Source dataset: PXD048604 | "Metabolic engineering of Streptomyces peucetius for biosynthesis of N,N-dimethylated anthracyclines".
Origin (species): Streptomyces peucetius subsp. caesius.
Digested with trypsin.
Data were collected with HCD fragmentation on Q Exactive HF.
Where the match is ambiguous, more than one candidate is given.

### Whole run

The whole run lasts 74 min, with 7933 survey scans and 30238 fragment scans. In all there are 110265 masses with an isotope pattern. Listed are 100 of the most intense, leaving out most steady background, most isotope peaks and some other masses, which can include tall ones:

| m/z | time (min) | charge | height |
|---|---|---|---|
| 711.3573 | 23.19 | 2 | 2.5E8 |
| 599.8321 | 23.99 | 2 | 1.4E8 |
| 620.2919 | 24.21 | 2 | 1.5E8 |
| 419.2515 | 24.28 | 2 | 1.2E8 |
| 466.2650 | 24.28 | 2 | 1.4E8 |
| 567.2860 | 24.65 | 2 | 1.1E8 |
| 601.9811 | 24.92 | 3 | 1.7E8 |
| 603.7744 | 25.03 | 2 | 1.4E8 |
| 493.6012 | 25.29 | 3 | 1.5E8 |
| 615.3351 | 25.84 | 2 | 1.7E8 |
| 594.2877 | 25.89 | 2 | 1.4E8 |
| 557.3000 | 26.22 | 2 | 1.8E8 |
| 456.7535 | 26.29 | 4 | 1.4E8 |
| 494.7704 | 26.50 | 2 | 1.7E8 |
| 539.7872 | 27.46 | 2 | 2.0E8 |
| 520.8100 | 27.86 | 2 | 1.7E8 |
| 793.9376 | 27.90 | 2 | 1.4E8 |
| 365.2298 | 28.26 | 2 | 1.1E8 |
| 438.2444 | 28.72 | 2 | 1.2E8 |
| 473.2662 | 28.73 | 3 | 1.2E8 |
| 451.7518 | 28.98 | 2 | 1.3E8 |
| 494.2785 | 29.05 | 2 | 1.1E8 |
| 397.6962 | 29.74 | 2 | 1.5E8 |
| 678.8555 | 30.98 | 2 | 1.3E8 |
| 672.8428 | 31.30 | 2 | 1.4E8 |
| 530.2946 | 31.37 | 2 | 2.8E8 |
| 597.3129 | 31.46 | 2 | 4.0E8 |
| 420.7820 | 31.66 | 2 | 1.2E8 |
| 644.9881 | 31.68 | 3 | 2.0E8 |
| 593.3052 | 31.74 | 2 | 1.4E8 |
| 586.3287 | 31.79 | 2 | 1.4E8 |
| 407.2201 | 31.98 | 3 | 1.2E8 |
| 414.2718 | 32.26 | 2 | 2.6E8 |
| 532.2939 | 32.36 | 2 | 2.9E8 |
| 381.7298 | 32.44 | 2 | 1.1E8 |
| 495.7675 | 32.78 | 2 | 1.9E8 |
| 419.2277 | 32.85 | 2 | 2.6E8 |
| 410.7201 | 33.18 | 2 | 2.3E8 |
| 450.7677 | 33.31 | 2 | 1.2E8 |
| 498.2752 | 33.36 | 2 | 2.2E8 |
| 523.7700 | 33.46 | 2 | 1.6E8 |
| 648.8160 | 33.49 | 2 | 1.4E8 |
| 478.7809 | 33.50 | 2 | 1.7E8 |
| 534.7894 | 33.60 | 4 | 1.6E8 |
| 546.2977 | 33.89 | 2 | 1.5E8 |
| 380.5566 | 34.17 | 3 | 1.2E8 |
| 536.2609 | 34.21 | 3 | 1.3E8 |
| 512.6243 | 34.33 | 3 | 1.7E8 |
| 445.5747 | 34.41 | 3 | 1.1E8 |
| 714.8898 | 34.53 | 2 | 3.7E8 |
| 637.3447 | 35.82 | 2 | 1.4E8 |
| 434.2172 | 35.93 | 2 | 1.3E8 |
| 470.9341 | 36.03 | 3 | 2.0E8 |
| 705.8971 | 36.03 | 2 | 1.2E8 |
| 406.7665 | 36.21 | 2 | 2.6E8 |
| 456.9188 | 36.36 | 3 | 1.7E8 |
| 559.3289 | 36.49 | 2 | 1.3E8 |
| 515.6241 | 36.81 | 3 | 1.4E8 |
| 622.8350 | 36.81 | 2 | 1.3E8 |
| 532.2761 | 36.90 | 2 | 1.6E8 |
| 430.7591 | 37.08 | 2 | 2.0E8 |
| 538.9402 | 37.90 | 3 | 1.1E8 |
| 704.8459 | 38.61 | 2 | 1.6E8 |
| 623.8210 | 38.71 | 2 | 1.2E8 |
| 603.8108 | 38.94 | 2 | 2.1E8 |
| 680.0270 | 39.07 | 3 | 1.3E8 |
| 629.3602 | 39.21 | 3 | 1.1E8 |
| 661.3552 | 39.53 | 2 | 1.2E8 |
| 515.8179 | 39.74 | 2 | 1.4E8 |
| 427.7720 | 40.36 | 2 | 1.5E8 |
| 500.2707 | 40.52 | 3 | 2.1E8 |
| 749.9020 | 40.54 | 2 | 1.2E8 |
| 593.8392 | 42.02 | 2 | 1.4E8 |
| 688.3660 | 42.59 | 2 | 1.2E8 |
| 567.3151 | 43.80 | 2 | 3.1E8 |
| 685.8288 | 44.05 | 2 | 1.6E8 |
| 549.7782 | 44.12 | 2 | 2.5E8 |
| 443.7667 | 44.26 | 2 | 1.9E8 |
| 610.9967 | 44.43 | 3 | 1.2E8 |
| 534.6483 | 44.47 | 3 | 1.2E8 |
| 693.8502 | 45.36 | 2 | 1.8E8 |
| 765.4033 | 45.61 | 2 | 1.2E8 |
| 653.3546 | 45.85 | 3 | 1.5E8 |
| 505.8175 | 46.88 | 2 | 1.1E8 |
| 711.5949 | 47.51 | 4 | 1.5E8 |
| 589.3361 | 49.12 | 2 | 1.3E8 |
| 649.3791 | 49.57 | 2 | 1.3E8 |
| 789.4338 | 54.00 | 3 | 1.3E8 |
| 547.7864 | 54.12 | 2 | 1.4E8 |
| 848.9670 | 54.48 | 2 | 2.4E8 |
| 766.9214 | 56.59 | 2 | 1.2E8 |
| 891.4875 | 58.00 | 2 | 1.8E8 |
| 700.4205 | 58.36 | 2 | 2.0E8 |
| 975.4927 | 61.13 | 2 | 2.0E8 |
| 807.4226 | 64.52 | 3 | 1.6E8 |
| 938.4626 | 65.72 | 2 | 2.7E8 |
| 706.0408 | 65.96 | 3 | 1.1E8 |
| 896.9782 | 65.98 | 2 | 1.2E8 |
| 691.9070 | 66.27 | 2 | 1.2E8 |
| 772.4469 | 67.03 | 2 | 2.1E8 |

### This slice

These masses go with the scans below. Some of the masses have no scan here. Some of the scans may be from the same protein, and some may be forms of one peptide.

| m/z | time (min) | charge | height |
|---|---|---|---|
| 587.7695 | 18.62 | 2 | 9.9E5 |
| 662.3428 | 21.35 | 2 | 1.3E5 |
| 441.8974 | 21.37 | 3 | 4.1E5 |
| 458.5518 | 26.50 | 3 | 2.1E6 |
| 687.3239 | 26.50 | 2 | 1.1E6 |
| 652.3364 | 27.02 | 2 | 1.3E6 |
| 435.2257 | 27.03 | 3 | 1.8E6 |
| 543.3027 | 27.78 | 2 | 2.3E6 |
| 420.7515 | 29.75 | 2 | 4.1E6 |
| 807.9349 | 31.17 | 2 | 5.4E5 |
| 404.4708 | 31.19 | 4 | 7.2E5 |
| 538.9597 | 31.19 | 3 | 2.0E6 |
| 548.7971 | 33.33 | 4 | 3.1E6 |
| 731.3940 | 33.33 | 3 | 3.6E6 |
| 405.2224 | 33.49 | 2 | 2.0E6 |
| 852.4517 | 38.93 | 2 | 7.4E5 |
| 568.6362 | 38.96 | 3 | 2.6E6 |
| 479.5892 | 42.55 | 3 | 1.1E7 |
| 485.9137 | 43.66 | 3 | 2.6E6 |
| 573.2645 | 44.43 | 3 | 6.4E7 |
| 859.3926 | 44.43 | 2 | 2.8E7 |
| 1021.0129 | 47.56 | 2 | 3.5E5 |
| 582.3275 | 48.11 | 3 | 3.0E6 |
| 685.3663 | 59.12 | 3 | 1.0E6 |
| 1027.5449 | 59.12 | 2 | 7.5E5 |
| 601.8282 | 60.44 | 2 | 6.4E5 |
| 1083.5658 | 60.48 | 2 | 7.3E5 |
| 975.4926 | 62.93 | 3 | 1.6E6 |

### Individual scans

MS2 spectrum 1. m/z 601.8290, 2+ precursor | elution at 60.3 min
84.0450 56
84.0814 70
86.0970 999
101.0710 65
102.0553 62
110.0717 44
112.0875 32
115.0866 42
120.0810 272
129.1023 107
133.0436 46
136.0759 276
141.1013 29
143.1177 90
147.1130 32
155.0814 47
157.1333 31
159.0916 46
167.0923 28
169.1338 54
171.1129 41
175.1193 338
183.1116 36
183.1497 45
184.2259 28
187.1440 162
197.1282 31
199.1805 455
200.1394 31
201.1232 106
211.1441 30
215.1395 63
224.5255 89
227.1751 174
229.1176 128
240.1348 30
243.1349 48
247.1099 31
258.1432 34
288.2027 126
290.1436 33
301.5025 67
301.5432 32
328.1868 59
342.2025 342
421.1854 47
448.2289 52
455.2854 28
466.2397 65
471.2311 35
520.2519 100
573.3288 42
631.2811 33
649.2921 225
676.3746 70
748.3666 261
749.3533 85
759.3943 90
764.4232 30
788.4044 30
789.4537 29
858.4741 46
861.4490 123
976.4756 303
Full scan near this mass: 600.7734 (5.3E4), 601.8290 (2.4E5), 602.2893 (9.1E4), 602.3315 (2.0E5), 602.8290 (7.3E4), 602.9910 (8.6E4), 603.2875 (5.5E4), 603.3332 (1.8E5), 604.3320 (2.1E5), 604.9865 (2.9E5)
Ions assigned: 175.1193 is y1; 290.1436 is y2; 421.1854 is y3; 520.2519 is y4; 649.2921 is y5; 748.3666 is y6; 861.4490 is y7; 976.4756 is y8; 227.1751 is b2; 342.2025 is b3; 455.2854 is b4; 631.2811 is y5-H2O; 199.1805 is a2; 201.1232 is internal LD-CO; 229.1176 is internal LD; 328.1868 is internal DLV; 84.0450 is imm E-H2O; 86.0970 is imm L/I; 102.0553 is imm E; 112.0875 is imm R-NH3
Proposed sequence: LLDLVEVMDR - very strong

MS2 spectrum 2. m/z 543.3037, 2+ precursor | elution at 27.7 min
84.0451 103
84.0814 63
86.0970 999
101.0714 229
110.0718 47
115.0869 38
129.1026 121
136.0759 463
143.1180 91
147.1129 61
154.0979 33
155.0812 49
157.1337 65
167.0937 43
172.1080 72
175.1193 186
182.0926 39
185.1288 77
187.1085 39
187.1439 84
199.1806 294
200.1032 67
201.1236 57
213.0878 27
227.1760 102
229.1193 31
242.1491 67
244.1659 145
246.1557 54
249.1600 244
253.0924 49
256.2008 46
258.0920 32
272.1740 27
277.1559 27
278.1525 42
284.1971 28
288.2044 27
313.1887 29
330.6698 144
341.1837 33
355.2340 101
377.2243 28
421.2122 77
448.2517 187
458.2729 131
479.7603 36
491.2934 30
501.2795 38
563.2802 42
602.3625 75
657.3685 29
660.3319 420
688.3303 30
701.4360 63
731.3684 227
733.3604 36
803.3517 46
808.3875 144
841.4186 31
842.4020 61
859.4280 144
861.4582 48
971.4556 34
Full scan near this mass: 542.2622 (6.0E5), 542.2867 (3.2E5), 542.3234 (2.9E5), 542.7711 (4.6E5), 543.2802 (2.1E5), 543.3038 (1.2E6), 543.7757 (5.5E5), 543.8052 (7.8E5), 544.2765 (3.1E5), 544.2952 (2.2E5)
Ions assigned: 175.1193 is y1; 448.2517 is y4; 563.2802 is y5; 660.3319 is y6; 330.6698 is y6²⁺; 731.3684 is y7; 859.4280 is y8; 227.1760 is b2; 355.2340 is b3; 841.4186 is y8-H2O; 842.4020 is y8-NH3; 421.2122 is y8-H2O²⁺; 199.1806 is a2; 172.1080 is internal QA-CO; 200.1032 is internal QA; 213.0878 is internal PD; 242.1491 is internal LQ; 313.1887 is internal LQA; 84.0451 is imm Q-NH3; 86.0970 is imm L/I; 101.0714 is imm Q
Proposed sequence: LLQAPDTATR - very strong

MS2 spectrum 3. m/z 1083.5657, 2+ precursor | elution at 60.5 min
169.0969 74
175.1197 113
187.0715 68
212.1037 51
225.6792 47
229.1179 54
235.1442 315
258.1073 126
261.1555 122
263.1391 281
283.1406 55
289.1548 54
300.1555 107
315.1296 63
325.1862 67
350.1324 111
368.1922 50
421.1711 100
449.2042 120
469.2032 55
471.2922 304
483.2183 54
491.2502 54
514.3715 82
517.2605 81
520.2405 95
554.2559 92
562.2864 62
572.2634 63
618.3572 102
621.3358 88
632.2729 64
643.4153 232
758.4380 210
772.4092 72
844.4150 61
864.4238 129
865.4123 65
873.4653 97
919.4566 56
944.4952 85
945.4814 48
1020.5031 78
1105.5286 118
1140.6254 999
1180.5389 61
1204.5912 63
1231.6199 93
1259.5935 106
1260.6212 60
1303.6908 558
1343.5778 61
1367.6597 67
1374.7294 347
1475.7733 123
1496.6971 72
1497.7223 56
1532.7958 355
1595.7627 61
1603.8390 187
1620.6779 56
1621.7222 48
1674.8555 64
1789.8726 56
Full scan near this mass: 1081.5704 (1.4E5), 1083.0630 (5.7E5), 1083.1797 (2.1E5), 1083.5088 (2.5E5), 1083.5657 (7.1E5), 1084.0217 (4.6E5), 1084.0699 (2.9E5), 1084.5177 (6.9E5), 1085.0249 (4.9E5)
Ions assigned: 175.1197 is y1; 514.3715 is y4; 643.4153 is y5; 758.4380 is y6; 873.4653 is y7; 944.4952 is y8; 1140.6254 is y10; 1303.6908 is y11; 1374.7294 is y12; 1475.7733 is y13; 1532.7958 is y14; 1603.8390 is y15; 1674.8555 is y16; 263.1391 is b2; 491.2502 is b4; 562.2864 is b5; 844.4150 is b9-H2O; 235.1442 is a2; 187.0715 is internal DA; 229.1179 is internal ID; 258.1073 is internal DAA; 300.1555 is internal IDA; 315.1296 is internal DAAG
Proposed sequence: YVIDAAGTAYPVADDELLLR selected as M+1 - very strong

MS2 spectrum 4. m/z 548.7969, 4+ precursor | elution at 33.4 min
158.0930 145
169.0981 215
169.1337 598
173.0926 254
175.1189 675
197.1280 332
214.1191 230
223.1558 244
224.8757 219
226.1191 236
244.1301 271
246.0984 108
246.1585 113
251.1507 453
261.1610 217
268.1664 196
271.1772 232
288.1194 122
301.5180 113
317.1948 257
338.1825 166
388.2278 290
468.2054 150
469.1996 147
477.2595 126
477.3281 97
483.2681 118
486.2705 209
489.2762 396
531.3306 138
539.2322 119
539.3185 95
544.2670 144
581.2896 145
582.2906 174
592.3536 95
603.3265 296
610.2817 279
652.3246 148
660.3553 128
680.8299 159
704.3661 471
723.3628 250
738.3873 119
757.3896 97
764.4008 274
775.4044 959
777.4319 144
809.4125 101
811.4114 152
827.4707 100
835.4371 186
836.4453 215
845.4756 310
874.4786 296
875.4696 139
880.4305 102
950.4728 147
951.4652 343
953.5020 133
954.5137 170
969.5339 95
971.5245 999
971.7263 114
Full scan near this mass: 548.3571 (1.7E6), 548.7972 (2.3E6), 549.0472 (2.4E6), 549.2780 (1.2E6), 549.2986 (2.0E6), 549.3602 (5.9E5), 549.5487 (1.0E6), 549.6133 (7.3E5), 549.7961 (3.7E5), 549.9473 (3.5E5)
Ions assigned: 175.1189 is y1; 246.1585 is y2; 317.1948 is y3; 388.2278 is y4; 489.2762 is y5; 603.3265 is y6; 704.3661 is y7; 775.4044 is y8; 874.4786 is y9; 971.5245 is y10; 486.2705 is y10²⁺; 954.5137 is y18²⁺; 660.3553 is y19³⁺; 214.1191 is b3; 158.0930 is y1-NH3; 757.3896 is y8-H2O; 953.5020 is y10-H2O; 477.2595 is y10-H2O²⁺; 169.1337 is internal PV-CO; 173.0926 is internal AT; 197.1280 is internal PV; 223.1558 is internal HL-CO; 244.1301 is internal DK; 251.1507 is internal HL; 268.1664 is internal PVA; 468.2054 is internal GC(cam)HL
Proposed sequence: AAAAGC(cam)HLLLDKPVATNTAAAR - very strong

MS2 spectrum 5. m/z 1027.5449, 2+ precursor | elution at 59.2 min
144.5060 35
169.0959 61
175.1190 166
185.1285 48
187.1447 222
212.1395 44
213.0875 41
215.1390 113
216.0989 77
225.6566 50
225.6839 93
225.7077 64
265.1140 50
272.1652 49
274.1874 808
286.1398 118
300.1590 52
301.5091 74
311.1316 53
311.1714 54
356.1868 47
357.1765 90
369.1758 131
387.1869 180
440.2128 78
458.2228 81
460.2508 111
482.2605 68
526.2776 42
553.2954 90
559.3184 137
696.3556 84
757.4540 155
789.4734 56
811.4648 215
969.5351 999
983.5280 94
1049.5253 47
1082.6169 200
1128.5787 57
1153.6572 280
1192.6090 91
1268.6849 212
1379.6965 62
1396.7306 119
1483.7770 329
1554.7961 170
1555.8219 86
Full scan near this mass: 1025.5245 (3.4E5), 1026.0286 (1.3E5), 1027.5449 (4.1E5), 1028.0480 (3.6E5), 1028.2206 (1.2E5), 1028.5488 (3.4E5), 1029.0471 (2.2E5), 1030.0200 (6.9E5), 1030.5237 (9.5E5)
Ions assigned: 175.1190 is y1; 274.1874 is y2; 460.2508 is y4; 559.3184 is y5; 757.4540 is y7; 969.5351 is y9; 1082.6169 is y10; 1153.6572 is y11; 1268.6849 is y12; 1396.7306 is y13; 1483.7770 is y14; 1554.7961 is y15; 215.1390 is b2; 387.1869 is b4; 369.1758 is b4-H2O; 482.2605 is b5-H2O; 553.2954 is b6-H2O; 187.1447 is a2; 185.1285 is internal LA; 213.0875 is internal PD; 216.0989 is internal SQ; 286.1398 is internal IGD; 357.1765 is internal GDLA
Proposed sequence: TIGDLASQDALPDVVVADVR - very strong

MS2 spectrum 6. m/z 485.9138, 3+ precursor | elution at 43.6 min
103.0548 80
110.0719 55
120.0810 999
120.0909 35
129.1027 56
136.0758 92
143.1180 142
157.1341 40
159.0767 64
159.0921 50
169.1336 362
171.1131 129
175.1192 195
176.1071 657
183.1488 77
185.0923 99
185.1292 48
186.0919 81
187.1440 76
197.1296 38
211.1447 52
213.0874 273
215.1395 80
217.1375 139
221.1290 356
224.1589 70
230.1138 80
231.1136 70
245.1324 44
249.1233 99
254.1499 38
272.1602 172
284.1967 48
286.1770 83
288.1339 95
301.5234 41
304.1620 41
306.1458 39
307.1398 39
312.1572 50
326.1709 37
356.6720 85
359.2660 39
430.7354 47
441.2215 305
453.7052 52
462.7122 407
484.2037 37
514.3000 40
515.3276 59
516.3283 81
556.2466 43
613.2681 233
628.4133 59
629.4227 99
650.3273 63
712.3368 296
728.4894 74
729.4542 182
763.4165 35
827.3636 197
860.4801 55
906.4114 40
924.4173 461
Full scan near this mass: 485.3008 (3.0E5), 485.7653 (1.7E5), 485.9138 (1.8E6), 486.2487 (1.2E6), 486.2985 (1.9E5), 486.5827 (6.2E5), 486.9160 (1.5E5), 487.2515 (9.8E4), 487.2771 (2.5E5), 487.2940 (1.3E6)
Ions assigned: 175.1192 is y1; 304.1620 is y2; 441.2215 is y3; 556.2466 is y4; 613.2681 is y5; 307.1398 is y5²⁺; 712.3368 is y6; 356.6720 is y6²⁺; 827.3636 is y7; 924.4173 is y8; 462.7122 is y8²⁺; 249.1233 is b2; 306.1458 is b3; 906.4114 is y8-H2O; 453.7052 is y8-H2O²⁺; 231.1136 is b2-H2O; 288.1339 is b3-H2O; 514.3000 is b5-H2O; 221.1290 is a2; 143.1180 is internal GL-CO; 159.0767 is internal TG; 171.1131 is internal GL; 183.1488 is internal LP-CO; 185.0923 is internal PD-CO; 211.1447 is internal LP; 213.0874 is internal PD; 254.1499 is internal TGL-H2O; 272.1602 is internal TGL; 284.1967 is internal GLL; 312.1572 is internal PDV; 326.1709 is internal LPD; 484.2037 is internal PDVGD; 110.0719 is imm H; 120.0810 is imm F
Proposed sequence: FTGLLPDVGDHER - very strong

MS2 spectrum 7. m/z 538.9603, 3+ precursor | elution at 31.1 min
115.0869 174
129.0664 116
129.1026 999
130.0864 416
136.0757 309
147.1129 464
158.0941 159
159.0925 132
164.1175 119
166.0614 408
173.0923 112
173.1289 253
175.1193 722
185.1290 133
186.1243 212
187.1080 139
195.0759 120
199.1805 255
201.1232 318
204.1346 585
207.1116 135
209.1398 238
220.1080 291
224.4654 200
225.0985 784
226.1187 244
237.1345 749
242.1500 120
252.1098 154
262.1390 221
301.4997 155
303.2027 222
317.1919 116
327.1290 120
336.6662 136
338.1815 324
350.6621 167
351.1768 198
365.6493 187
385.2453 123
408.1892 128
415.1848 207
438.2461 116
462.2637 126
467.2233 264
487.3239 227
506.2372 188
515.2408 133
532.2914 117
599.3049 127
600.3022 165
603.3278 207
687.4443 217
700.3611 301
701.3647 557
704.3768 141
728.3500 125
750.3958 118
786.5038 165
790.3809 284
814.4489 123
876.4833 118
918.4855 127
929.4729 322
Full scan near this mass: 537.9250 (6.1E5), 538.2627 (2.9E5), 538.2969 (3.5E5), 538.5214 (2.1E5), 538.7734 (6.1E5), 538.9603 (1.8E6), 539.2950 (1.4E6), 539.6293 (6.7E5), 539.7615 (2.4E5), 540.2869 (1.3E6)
Ions assigned: 147.1129 is y1; 204.1346 is y2; 303.2027 is y3; 487.3239 is y5; 687.4443 is y7; 786.5038 is y8; 237.1345 is b2; 351.1768 is b3; 350.6621 is b6²⁺; 415.1848 is b7²⁺; 515.2408 is b9²⁺; 129.1026 is y1-H2O; 130.0864 is y1-NH3; 186.1243 is y2-H2O; 187.1080 is y2-NH3; 385.2453 is y8-NH3²⁺; 506.2372 is b9-H2O²⁺; 209.1398 is a2; 327.1290 is internal NPD; 467.2233 is internal HEVT
Proposed sequence: VHNPDHEVTVALVGK - very strong

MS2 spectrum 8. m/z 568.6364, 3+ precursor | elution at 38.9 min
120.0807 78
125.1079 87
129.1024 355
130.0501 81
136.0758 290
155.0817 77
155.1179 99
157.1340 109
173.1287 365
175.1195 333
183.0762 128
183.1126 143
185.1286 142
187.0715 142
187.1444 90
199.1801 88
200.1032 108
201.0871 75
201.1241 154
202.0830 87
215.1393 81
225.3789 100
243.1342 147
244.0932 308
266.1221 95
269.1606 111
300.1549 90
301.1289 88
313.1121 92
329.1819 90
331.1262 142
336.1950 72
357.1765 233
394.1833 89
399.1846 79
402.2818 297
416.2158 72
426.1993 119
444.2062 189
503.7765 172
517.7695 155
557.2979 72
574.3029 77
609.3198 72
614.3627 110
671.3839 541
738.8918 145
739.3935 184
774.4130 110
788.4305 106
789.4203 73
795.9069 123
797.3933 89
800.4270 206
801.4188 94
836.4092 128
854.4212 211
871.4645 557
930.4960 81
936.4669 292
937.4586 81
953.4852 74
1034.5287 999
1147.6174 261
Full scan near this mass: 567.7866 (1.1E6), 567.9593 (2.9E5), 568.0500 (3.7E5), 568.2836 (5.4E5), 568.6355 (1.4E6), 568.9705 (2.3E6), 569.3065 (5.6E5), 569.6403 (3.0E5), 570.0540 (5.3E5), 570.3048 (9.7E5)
Ions assigned: 175.1195 is y1; 402.2818 is y3; 614.3627 is y5; 671.3839 is y6; 336.1950 is y6²⁺; 800.4270 is y7; 871.4645 is y8; 1034.5287 is y9; 517.7695 is y9²⁺; 1147.6174 is y10; 574.3029 is y10²⁺; 795.9069 is y15²⁺; 201.1241 is b2; 444.2062 is b5; 557.2979 is b6; 183.1126 is b2-H2O; 426.1993 is b5-H2O; 173.1287 is a2; 416.2158 is a5; 155.0817 is internal GP; 183.0762 is internal AE-H2O; 187.0715 is internal GE; 201.0871 is internal AE; 202.0830 is internal SGG; 215.1393 is internal EL-CO; 243.1342 is internal EL; 244.0932 is internal GGE; 300.1549 is internal GEL; 331.1262 is internal SGGE; 357.1765 is internal GGEL; 136.0758 is imm Y
Proposed sequence: LSGGELIYAEGPDKVR - very strong

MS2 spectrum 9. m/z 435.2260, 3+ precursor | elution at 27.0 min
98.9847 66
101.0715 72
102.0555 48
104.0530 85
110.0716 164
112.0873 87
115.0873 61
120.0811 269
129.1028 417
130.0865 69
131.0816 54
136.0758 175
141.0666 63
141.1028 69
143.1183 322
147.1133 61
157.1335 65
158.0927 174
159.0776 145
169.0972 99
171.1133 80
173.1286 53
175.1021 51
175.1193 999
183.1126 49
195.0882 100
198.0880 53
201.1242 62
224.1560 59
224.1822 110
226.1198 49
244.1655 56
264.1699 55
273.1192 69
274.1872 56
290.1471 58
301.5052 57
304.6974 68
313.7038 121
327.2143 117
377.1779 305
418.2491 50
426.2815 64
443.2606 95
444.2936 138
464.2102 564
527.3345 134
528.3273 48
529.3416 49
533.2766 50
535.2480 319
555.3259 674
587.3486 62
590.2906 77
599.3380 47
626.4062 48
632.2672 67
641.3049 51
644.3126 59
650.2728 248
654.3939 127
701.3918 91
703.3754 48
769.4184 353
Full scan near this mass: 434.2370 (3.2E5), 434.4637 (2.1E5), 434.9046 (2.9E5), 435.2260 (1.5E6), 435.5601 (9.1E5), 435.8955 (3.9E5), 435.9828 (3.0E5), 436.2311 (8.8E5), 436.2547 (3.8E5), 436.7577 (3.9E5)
Ions assigned: 175.1193 is y1; 290.1471 is y2; 377.1779 is y3; 464.2102 is y4; 535.2480 is y5; 650.2728 is y6; 171.1133 is b2; 327.2143 is b3; 426.2815 is b4; 555.3259 is b5; 654.3939 is b6; 769.4184 is b7; 158.0927 is y1-NH3; 273.1192 is y2-NH3; 632.2672 is y6-H2O; 143.1183 is a2; 527.3345 is a5; 131.0816 is internal AS-CO; 141.0666 is internal AS-H2O; 159.0776 is internal AS; 102.0555 is imm E; 112.0873 is imm R-NH3
Proposed sequence: GLRVEVDASSDR - very strong

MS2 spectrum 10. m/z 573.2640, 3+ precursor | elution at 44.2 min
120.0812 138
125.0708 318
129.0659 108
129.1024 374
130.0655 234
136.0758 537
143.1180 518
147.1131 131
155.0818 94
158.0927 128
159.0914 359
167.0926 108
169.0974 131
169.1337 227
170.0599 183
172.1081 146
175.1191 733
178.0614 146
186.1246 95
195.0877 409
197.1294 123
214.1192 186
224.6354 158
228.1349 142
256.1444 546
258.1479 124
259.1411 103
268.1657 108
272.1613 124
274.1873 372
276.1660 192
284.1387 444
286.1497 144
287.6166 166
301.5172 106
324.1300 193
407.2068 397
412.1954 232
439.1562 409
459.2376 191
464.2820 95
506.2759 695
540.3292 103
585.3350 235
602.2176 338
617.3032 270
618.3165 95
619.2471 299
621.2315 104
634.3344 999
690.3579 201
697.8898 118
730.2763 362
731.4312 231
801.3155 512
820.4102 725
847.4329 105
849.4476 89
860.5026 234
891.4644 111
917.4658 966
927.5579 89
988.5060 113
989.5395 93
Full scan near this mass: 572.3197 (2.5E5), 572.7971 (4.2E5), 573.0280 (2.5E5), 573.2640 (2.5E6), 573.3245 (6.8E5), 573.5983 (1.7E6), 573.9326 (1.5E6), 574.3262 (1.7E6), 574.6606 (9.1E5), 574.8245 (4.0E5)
Ions assigned: 175.1191 is y1; 276.1660 is y2; 407.2068 is y3; 506.2759 is y4; 634.3344 is y5; 820.4102 is y6; 917.4658 is y7; 459.2376 is y7²⁺; 988.5060 is y8; 195.0877 is b2; 324.1300 is b3; 439.1562 is b4; 602.2176 is b5; 730.2763 is b6; 801.3155 is b7; 158.0927 is y1-NH3; 259.1411 is y2-NH3; 617.3032 is y5-NH3; 167.0926 is a2; 169.0974 is internal AP; 228.1349 is internal QV; 256.1444 is internal PW-CO; 284.1387 is internal PW; 412.1954 is internal PWQ; 136.0758 is imm Y; 159.0914 is imm W
Proposed sequence: GHEDYQAPWQVMTR - very strong

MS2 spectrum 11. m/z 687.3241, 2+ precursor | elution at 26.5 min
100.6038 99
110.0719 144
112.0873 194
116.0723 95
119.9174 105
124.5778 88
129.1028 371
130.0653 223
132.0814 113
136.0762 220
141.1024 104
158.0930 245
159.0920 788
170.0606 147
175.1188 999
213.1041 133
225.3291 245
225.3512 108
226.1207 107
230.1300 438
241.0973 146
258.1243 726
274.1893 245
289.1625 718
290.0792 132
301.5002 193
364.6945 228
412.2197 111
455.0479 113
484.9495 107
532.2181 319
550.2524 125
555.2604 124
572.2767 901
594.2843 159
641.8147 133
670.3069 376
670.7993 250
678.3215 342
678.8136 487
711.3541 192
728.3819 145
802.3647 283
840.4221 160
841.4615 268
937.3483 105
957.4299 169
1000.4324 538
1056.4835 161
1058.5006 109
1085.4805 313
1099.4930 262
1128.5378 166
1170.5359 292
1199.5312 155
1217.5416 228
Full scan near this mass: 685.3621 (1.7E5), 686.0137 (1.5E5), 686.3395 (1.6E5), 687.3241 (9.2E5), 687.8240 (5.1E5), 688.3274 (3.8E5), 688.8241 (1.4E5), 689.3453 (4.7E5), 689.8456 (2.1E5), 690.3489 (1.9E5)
Ions assigned: 175.1188 is y1; 289.1625 is y3; 572.2767 is y6; 728.3819 is y7; 364.6945 is y7²⁺; 594.2843 is y11²⁺; 258.1243 is b2; 802.3647 is b6; 1085.4805 is b9; 1199.5312 is b11; 158.0930 is y1-NH3; 711.3541 is y7-NH3; 1000.4324 is y9-NH3; 1099.4930 is y10-NH3; 550.2524 is y10-NH3²⁺; 1170.5359 is y11-NH3; 230.1300 is a2; 678.3215 is p-H2O²⁺; 678.8136 is p-NH3²⁺; 290.0792 is internal C(cam)E; 112.0873 is imm R-NH3; 159.0920 is imm W
Proposed sequence: WAVC(cam)ERPGEGGR - very strong

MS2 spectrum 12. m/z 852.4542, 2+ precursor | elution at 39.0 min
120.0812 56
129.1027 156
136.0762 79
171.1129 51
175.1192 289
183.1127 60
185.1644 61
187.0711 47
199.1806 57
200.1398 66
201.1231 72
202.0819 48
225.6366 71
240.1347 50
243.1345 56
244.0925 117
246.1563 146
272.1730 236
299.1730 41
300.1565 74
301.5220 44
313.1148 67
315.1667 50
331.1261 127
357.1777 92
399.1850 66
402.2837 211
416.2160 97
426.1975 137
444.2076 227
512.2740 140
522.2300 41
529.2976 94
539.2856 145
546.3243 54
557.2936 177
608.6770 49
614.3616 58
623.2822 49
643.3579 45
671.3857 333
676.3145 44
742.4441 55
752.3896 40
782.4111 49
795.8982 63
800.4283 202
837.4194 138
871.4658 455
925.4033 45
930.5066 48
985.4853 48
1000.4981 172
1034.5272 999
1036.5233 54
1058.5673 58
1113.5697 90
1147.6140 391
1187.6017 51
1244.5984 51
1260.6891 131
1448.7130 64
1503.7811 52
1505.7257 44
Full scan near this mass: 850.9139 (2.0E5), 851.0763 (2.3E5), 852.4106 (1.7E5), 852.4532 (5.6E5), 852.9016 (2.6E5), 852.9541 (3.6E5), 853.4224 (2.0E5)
Same neutral mass as scan 8, in a different charge state and at about the same time. Recurring here: that scan's y1, y3, y5, y6, y7, y8, y9 and y10.
Ions assigned: 175.1192 is y1; 402.2837 is y3; 614.3616 is y5; 671.3857 is y6; 800.4283 is y7; 871.4658 is y8; 1034.5272 is y9; 1147.6140 is y10; 1260.6891 is y11; 1503.7811 is y14; 752.3896 is y14²⁺; 201.1231 is b2; 315.1667 is b4; 444.2076 is b5; 557.2936 is b6; 1187.6017 is b12; 782.4111 is y7-H2O; 183.1127 is b2-H2O; 240.1347 is b3-H2O; 426.1975 is b5-H2O; 539.2856 is b6-H2O; 416.2160 is a5; 529.2976 is a6; 187.0711 is internal GE; 202.0819 is internal SGG; 243.1345 is internal EL; 244.0925 is internal GGE; 300.1565 is internal GEL; 331.1261 is internal SGGE; 357.1777 is internal GGEL; 136.0762 is imm Y
Proposed sequence: LSGGELIYAEGPDKVR - very strong

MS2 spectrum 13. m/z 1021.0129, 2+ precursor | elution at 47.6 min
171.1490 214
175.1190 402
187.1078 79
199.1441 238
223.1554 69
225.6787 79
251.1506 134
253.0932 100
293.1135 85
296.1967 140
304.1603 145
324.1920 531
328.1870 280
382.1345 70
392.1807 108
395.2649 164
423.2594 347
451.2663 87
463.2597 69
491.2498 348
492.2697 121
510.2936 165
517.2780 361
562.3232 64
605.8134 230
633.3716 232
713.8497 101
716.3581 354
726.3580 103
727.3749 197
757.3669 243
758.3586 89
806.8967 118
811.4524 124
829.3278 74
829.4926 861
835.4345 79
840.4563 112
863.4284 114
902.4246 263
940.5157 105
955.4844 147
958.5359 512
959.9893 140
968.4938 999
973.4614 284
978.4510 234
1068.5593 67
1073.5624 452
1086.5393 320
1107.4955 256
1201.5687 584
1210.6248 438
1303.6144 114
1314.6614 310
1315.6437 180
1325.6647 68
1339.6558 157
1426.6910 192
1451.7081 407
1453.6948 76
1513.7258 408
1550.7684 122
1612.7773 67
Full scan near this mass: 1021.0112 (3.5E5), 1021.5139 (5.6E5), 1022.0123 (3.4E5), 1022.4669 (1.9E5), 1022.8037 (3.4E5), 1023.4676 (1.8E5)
Ions assigned: 175.1190 is y1; 304.1603 is y2; 716.3581 is y6; 902.4246 is y8; 973.4614 is y9; 1086.5393 is y10; 1201.5687 is y11; 1314.6614 is y12; 1451.7081 is y13; 726.3580 is y13²⁺; 1550.7684 is y14; 199.1441 is b2; 328.1870 is b3; 491.2498 is b4; 727.3749 is b6; 840.4563 is b7; 955.4844 is b8; 1068.5593 is b9; 1325.6647 is b12; 171.1490 is a2; 392.1807 is internal VEY
Proposed sequence: VVEYVHLDLAGEPSVEER - strong

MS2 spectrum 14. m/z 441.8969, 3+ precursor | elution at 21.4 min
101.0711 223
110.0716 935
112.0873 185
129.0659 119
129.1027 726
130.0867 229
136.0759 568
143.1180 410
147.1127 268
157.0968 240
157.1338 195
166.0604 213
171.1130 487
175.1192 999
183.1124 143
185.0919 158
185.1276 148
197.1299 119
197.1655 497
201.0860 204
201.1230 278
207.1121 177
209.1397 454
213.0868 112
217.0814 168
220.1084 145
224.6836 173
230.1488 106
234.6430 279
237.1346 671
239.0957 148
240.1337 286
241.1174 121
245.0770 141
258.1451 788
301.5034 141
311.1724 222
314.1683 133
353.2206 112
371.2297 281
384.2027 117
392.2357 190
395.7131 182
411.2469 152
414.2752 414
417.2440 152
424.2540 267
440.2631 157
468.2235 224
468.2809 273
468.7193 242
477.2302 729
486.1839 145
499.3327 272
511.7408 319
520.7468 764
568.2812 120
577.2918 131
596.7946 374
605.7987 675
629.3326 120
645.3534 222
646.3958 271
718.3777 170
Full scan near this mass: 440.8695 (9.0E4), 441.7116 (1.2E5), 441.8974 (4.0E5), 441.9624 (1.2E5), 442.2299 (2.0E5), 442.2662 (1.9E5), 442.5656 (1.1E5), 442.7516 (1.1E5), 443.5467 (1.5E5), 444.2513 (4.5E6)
Ions assigned: 175.1192 is y1; 234.6430 is y3²⁺; 477.2302 is y8²⁺; 520.7468 is y9²⁺; 577.2918 is y10²⁺; 605.7987 is y11²⁺; 171.1130 is b2; 371.2297 is b4; 468.2809 is b5; 468.2235 is y8-H2O²⁺; 468.7193 is y8-NH3²⁺; 511.7408 is y9-H2O²⁺; 568.2812 is y10-H2O²⁺; 596.7946 is y11-H2O²⁺; 353.2206 is b4-H2O; 143.1180 is a2; 240.1337 is internal GLS-H2O; 258.1451 is internal GLS; 486.1839 is internal PSEGD; 110.0716 is imm H; 112.0873 is imm R-NH3
Proposed sequence: LGLSPSEGDHRR - very strong

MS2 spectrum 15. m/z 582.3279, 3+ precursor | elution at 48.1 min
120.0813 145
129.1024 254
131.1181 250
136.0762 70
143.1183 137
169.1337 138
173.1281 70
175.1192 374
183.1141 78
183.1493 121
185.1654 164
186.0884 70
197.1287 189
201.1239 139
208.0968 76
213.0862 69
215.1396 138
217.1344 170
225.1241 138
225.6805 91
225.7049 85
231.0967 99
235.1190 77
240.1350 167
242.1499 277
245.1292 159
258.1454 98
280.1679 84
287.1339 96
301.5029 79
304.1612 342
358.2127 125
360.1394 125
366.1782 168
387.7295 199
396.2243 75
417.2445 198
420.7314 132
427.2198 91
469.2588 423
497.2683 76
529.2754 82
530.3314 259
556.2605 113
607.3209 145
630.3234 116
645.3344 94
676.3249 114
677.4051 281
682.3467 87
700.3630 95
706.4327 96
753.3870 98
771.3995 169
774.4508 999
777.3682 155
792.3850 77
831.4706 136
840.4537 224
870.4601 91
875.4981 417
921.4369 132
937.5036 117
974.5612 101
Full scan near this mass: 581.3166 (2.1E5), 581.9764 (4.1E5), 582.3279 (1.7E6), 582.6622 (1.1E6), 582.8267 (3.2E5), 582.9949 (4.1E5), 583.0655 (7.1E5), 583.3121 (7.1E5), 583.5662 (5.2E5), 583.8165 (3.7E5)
Ions assigned: 175.1192 is y1; 304.1612 is y2; 417.2445 is y3; 530.3314 is y4; 677.4051 is y5; 774.4508 is y6; 387.7295 is y6²⁺; 875.4981 is y7; 974.5612 is y8; 258.1454 is b2; 700.3630 is b7; 771.3995 is b8; 870.4601 is b9; 287.1339 is y2-NH3; 240.1350 is b2-H2O; 396.2243 is b4-H2O; 497.2683 is b5-H2O; 682.3467 is b7-H2O; 753.3870 is b8-H2O; 427.2198 is b9-NH3²⁺; 173.1281 is internal VT-CO; 183.1141 is internal VT-H2O; 186.0884 is internal GQ; 201.1239 is internal VT; 217.1344 is internal PF-CO; 245.1292 is internal PF; 358.2127 is internal PFL; 120.0813 is imm F
Proposed sequence: EKGVTGQAVTPFLLER - very strong

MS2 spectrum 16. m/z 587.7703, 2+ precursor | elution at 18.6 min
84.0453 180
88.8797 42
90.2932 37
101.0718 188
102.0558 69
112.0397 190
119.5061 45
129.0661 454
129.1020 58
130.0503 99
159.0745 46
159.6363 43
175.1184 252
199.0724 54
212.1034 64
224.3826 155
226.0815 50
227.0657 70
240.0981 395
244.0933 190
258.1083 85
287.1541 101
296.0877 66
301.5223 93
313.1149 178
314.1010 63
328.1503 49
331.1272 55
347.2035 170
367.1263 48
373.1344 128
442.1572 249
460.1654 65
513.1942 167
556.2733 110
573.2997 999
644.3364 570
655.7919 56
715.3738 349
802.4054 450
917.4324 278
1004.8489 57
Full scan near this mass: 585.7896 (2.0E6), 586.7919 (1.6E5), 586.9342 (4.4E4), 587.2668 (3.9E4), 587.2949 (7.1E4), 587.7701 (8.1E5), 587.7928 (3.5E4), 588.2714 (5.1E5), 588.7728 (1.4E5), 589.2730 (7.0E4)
Ions assigned: 175.1184 is y1; 347.2035 is y3; 573.2997 is y5; 287.1541 is y5²⁺; 644.3364 is y6; 715.3738 is y7; 802.4054 is y8; 917.4324 is y9; 130.0503 is b1; 258.1083 is b2; 373.1344 is b3; 460.1654 is b4; 556.2733 is y5-NH3; 240.0981 is b2-H2O; 442.1572 is b4-H2O; 513.1942 is b5-H2O; 102.0558 is a1; 159.0745 is internal SA; 244.0933 is internal QD; 313.1149 is internal QDS-H2O; 328.1503 is internal PET; 331.1272 is internal QDS; 84.0453 is imm E-H2O; 101.0718 is imm Q
Proposed sequence: (ac)-SQDSAAPETAR - very strong

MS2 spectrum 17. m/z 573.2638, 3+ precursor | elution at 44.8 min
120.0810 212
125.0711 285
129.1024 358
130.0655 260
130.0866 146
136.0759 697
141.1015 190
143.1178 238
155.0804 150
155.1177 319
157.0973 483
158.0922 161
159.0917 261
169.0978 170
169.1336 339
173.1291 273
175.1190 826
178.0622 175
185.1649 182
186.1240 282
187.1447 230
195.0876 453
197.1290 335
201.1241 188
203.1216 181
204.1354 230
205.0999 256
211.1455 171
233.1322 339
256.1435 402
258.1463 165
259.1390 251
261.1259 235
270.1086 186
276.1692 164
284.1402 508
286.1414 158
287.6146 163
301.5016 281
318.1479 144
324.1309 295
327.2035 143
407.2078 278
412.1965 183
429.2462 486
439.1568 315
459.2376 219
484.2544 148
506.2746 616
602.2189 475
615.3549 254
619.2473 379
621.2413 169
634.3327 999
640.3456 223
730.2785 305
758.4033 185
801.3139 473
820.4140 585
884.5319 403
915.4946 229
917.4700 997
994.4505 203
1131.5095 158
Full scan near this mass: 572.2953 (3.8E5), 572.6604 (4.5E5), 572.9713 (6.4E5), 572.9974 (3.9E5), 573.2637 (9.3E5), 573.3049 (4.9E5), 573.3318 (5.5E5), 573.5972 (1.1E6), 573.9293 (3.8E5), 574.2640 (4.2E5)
The same precursor as scan 10. Recurring here: scan 10's y1, y2, y3, y4, y5, y6, y7 and y7²⁺.
Ions assigned: 175.1190 is y1; 276.1692 is y2; 407.2078 is y3; 506.2746 is y4; 634.3327 is y5; 820.4140 is y6; 917.4700 is y7; 459.2376 is y7²⁺; 195.0876 is b2; 324.1309 is b3; 439.1568 is b4; 602.2189 is b5; 730.2785 is b6; 801.3139 is b7; 158.0922 is y1-NH3; 259.1390 is y2-NH3; 141.1015 is internal AP-CO; 169.0978 is internal AP; 256.1435 is internal PW-CO; 284.1402 is internal PW; 412.1965 is internal PWQ; 136.0759 is imm Y; 159.0917 is imm W
Proposed sequence: GHEDYQAPWQVMTR - very strong

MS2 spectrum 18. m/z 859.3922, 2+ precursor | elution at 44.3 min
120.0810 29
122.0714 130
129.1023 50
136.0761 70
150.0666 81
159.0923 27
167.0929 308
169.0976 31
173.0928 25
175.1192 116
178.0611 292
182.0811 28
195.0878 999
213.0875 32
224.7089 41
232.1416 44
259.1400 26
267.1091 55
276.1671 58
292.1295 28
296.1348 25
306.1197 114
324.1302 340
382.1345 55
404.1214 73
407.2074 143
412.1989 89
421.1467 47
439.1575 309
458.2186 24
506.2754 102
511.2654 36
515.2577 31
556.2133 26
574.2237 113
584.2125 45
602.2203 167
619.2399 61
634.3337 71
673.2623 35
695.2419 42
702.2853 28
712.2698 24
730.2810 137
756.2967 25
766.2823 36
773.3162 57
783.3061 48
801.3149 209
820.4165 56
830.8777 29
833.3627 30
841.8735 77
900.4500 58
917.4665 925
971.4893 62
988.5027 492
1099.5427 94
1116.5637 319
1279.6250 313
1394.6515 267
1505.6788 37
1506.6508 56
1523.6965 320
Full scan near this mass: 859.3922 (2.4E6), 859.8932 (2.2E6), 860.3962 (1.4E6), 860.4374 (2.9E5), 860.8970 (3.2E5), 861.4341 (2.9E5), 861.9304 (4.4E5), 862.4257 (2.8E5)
Same neutral mass as scan 17, at another charge and at about the same time. The peaks in common include scan 17's b7, y1, y2, y3, y4, y5, y6 and y7.
Ions assigned: 175.1192 is y1; 276.1671 is y2; 407.2074 is y3; 506.2754 is y4; 634.3337 is y5; 820.4165 is y6; 917.4665 is y7; 988.5027 is y8; 1116.5637 is y9; 1279.6250 is y10; 1394.6515 is y11; 1523.6965 is y12; 830.8777 is y13²⁺; 195.0878 is b2; 324.1302 is b3; 439.1575 is b4; 602.2203 is b5; 730.2810 is b6; 801.3149 is b7; 259.1400 is y2-NH3; 1099.5427 is y9-NH3; 1505.6788 is y12-H2O; 306.1197 is b3-H2O; 421.1467 is b4-H2O; 584.2125 is b5-H2O; 712.2698 is b6-H2O; 783.3061 is b7-H2O; 167.0929 is a2; 296.1348 is a3; 574.2237 is a5; 702.2853 is a6; 773.3162 is a7; 169.0976 is internal AP; 267.1091 is internal HE; 292.1295 is internal YQ; 382.1345 is internal HED; 412.1989 is internal PWQ; 511.2654 is internal PWQV; 136.0761 is imm Y; 159.0923 is imm W
Proposed sequence: GHEDYQAPWQVMTR - very strong

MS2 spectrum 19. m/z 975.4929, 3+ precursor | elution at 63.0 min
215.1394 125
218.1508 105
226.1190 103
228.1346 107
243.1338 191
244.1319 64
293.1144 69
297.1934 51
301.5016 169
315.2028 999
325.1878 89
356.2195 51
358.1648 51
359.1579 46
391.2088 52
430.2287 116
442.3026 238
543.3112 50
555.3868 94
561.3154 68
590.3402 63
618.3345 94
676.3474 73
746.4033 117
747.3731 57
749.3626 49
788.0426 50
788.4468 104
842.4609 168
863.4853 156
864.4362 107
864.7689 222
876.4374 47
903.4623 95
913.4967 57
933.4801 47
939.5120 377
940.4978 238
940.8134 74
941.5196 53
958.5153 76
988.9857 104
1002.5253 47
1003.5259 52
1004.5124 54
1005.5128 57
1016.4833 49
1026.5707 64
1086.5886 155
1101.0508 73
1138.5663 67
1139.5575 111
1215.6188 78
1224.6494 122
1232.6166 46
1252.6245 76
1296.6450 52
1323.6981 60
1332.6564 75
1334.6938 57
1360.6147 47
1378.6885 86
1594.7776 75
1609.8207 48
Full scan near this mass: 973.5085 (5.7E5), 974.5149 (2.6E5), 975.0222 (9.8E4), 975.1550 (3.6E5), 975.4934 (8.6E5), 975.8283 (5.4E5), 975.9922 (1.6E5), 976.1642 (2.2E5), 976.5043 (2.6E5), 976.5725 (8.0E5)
Ions assigned: none made
Proposed sequence: no reliable match
Several fragments fit a peptide of similar m/z: ELLSEYEFPGDDLPVVK [z=2] - 243.1338 is b2; 356.2195 is b3; 442.3026 is y4; 555.3868 is y5; 842.4609 is y8; 939.5120 is y9; 1086.5886 is y10; 1215.6188 is y11; 1378.6885 is y12

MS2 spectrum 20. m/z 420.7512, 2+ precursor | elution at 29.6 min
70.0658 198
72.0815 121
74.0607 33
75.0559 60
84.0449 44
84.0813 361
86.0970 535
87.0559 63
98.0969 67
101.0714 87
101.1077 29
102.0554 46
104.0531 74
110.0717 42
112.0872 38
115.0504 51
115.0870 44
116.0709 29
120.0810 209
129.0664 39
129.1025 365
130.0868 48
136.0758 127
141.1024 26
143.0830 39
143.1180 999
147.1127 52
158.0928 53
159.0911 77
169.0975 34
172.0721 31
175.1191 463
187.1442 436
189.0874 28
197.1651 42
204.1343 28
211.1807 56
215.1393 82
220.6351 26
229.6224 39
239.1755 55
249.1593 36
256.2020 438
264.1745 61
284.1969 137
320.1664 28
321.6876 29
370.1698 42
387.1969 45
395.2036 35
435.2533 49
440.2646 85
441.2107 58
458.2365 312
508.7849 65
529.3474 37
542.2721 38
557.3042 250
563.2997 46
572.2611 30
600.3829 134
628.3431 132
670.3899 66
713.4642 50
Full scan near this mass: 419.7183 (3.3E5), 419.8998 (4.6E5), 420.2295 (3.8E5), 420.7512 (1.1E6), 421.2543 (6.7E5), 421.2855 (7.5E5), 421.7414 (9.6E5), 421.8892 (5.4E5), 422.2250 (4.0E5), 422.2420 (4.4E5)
Ions assigned: 175.1191 is y1; 387.1969 is y3; 458.2365 is y4; 229.6224 is y4²⁺; 557.3042 is y5; 670.3899 is y6; 284.1969 is b3; 158.0928 is y1-NH3; 370.1698 is y3-NH3; 441.2107 is y4-NH3; 143.1180 is a2; 256.2020 is a3; 141.1024 is internal AP-CO; 169.0975 is internal AP; 70.0658 is imm P; 72.0815 is imm V; 86.0970 is imm L/I; 112.0872 is imm R-NH3
Proposed sequence: AVIVAPDR - moderate

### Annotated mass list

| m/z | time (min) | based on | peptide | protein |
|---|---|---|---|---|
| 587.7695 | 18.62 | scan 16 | (ac)-SQDSAAPETAR | - |
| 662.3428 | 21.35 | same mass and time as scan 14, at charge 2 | LGLSPSEGDHRR | Response regulator transcription factor (A0ABY6IC37) |
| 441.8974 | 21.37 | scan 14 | LGLSPSEGDHRR | Response regulator transcription factor (A0ABY6IC37) |
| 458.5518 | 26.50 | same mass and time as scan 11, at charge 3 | WAVC(cam)ERPGEGGR | eccB |
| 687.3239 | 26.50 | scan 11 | WAVC(cam)ERPGEGGR | eccB |
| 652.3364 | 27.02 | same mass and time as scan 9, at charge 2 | GLRVEVDASSDR | - |
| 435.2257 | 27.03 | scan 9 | GLRVEVDASSDR | - |
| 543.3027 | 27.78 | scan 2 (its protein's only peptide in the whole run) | LLQAPDTATR | LON peptidase substrate-binding domain-containing protein (A0ABY6I437) (rests on one peptide) |
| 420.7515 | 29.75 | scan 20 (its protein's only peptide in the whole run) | AVIVAPDR (uncertain) | Polyketide synthase (C4TAR1), if the peptide is right (rests on one peptide) |
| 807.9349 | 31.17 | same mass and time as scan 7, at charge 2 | VHNPDHEVTVALVGK | - |
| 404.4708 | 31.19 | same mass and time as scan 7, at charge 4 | VHNPDHEVTVALVGK | - |
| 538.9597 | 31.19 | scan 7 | VHNPDHEVTVALVGK | - |
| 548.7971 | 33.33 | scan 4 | AAAAGC(cam)HLLLDKPVATNTAAAR | - |
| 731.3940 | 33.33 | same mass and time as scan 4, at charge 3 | AAAAGC(cam)HLLLDKPVATNTAAAR | - |
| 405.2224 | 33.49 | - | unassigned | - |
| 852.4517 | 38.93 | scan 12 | LSGGELIYAEGPDKVR | eccB |
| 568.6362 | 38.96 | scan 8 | LSGGELIYAEGPDKVR | eccB |
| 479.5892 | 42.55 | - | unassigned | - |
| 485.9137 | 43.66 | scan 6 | FTGLLPDVGDHER | Nucleotidyltransferase family protein (A0ABY6I9R4) |
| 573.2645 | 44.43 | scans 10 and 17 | GHEDYQAPWQVMTR | - |
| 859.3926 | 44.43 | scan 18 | GHEDYQAPWQVMTR | - |
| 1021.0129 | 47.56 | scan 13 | VVEYVHLDLAGEPSVEER | - |
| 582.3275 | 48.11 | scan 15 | EKGVTGQAVTPFLLER | - |
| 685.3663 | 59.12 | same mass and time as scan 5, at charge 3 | TIGDLASQDALPDVVVADVR | Response regulator transcription factor (A0ABY6IC37) |
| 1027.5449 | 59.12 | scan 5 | TIGDLASQDALPDVVVADVR | Response regulator transcription factor (A0ABY6IC37) |
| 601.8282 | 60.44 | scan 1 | LLDLVEVMDR | - |
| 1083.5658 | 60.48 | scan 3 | YVIDAAGTAYPVADDELLLR selected as M+1 | eccB |
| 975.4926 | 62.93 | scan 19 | unassigned | - |

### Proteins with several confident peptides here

- Scans 3, 8, 11 and 12: 3 peptides of Type VII secretion protein EccB (eccB, A0ABY6IDF4). These scans cover residues 157-168 and 191-226 of its 508 residues.
- Scans 5 and 14: 2 peptides of Response regulator transcription factor (OGH68_21410, A0ABY6IC37). These scans cover residues 44-63 and 202-213 of its 223 residues.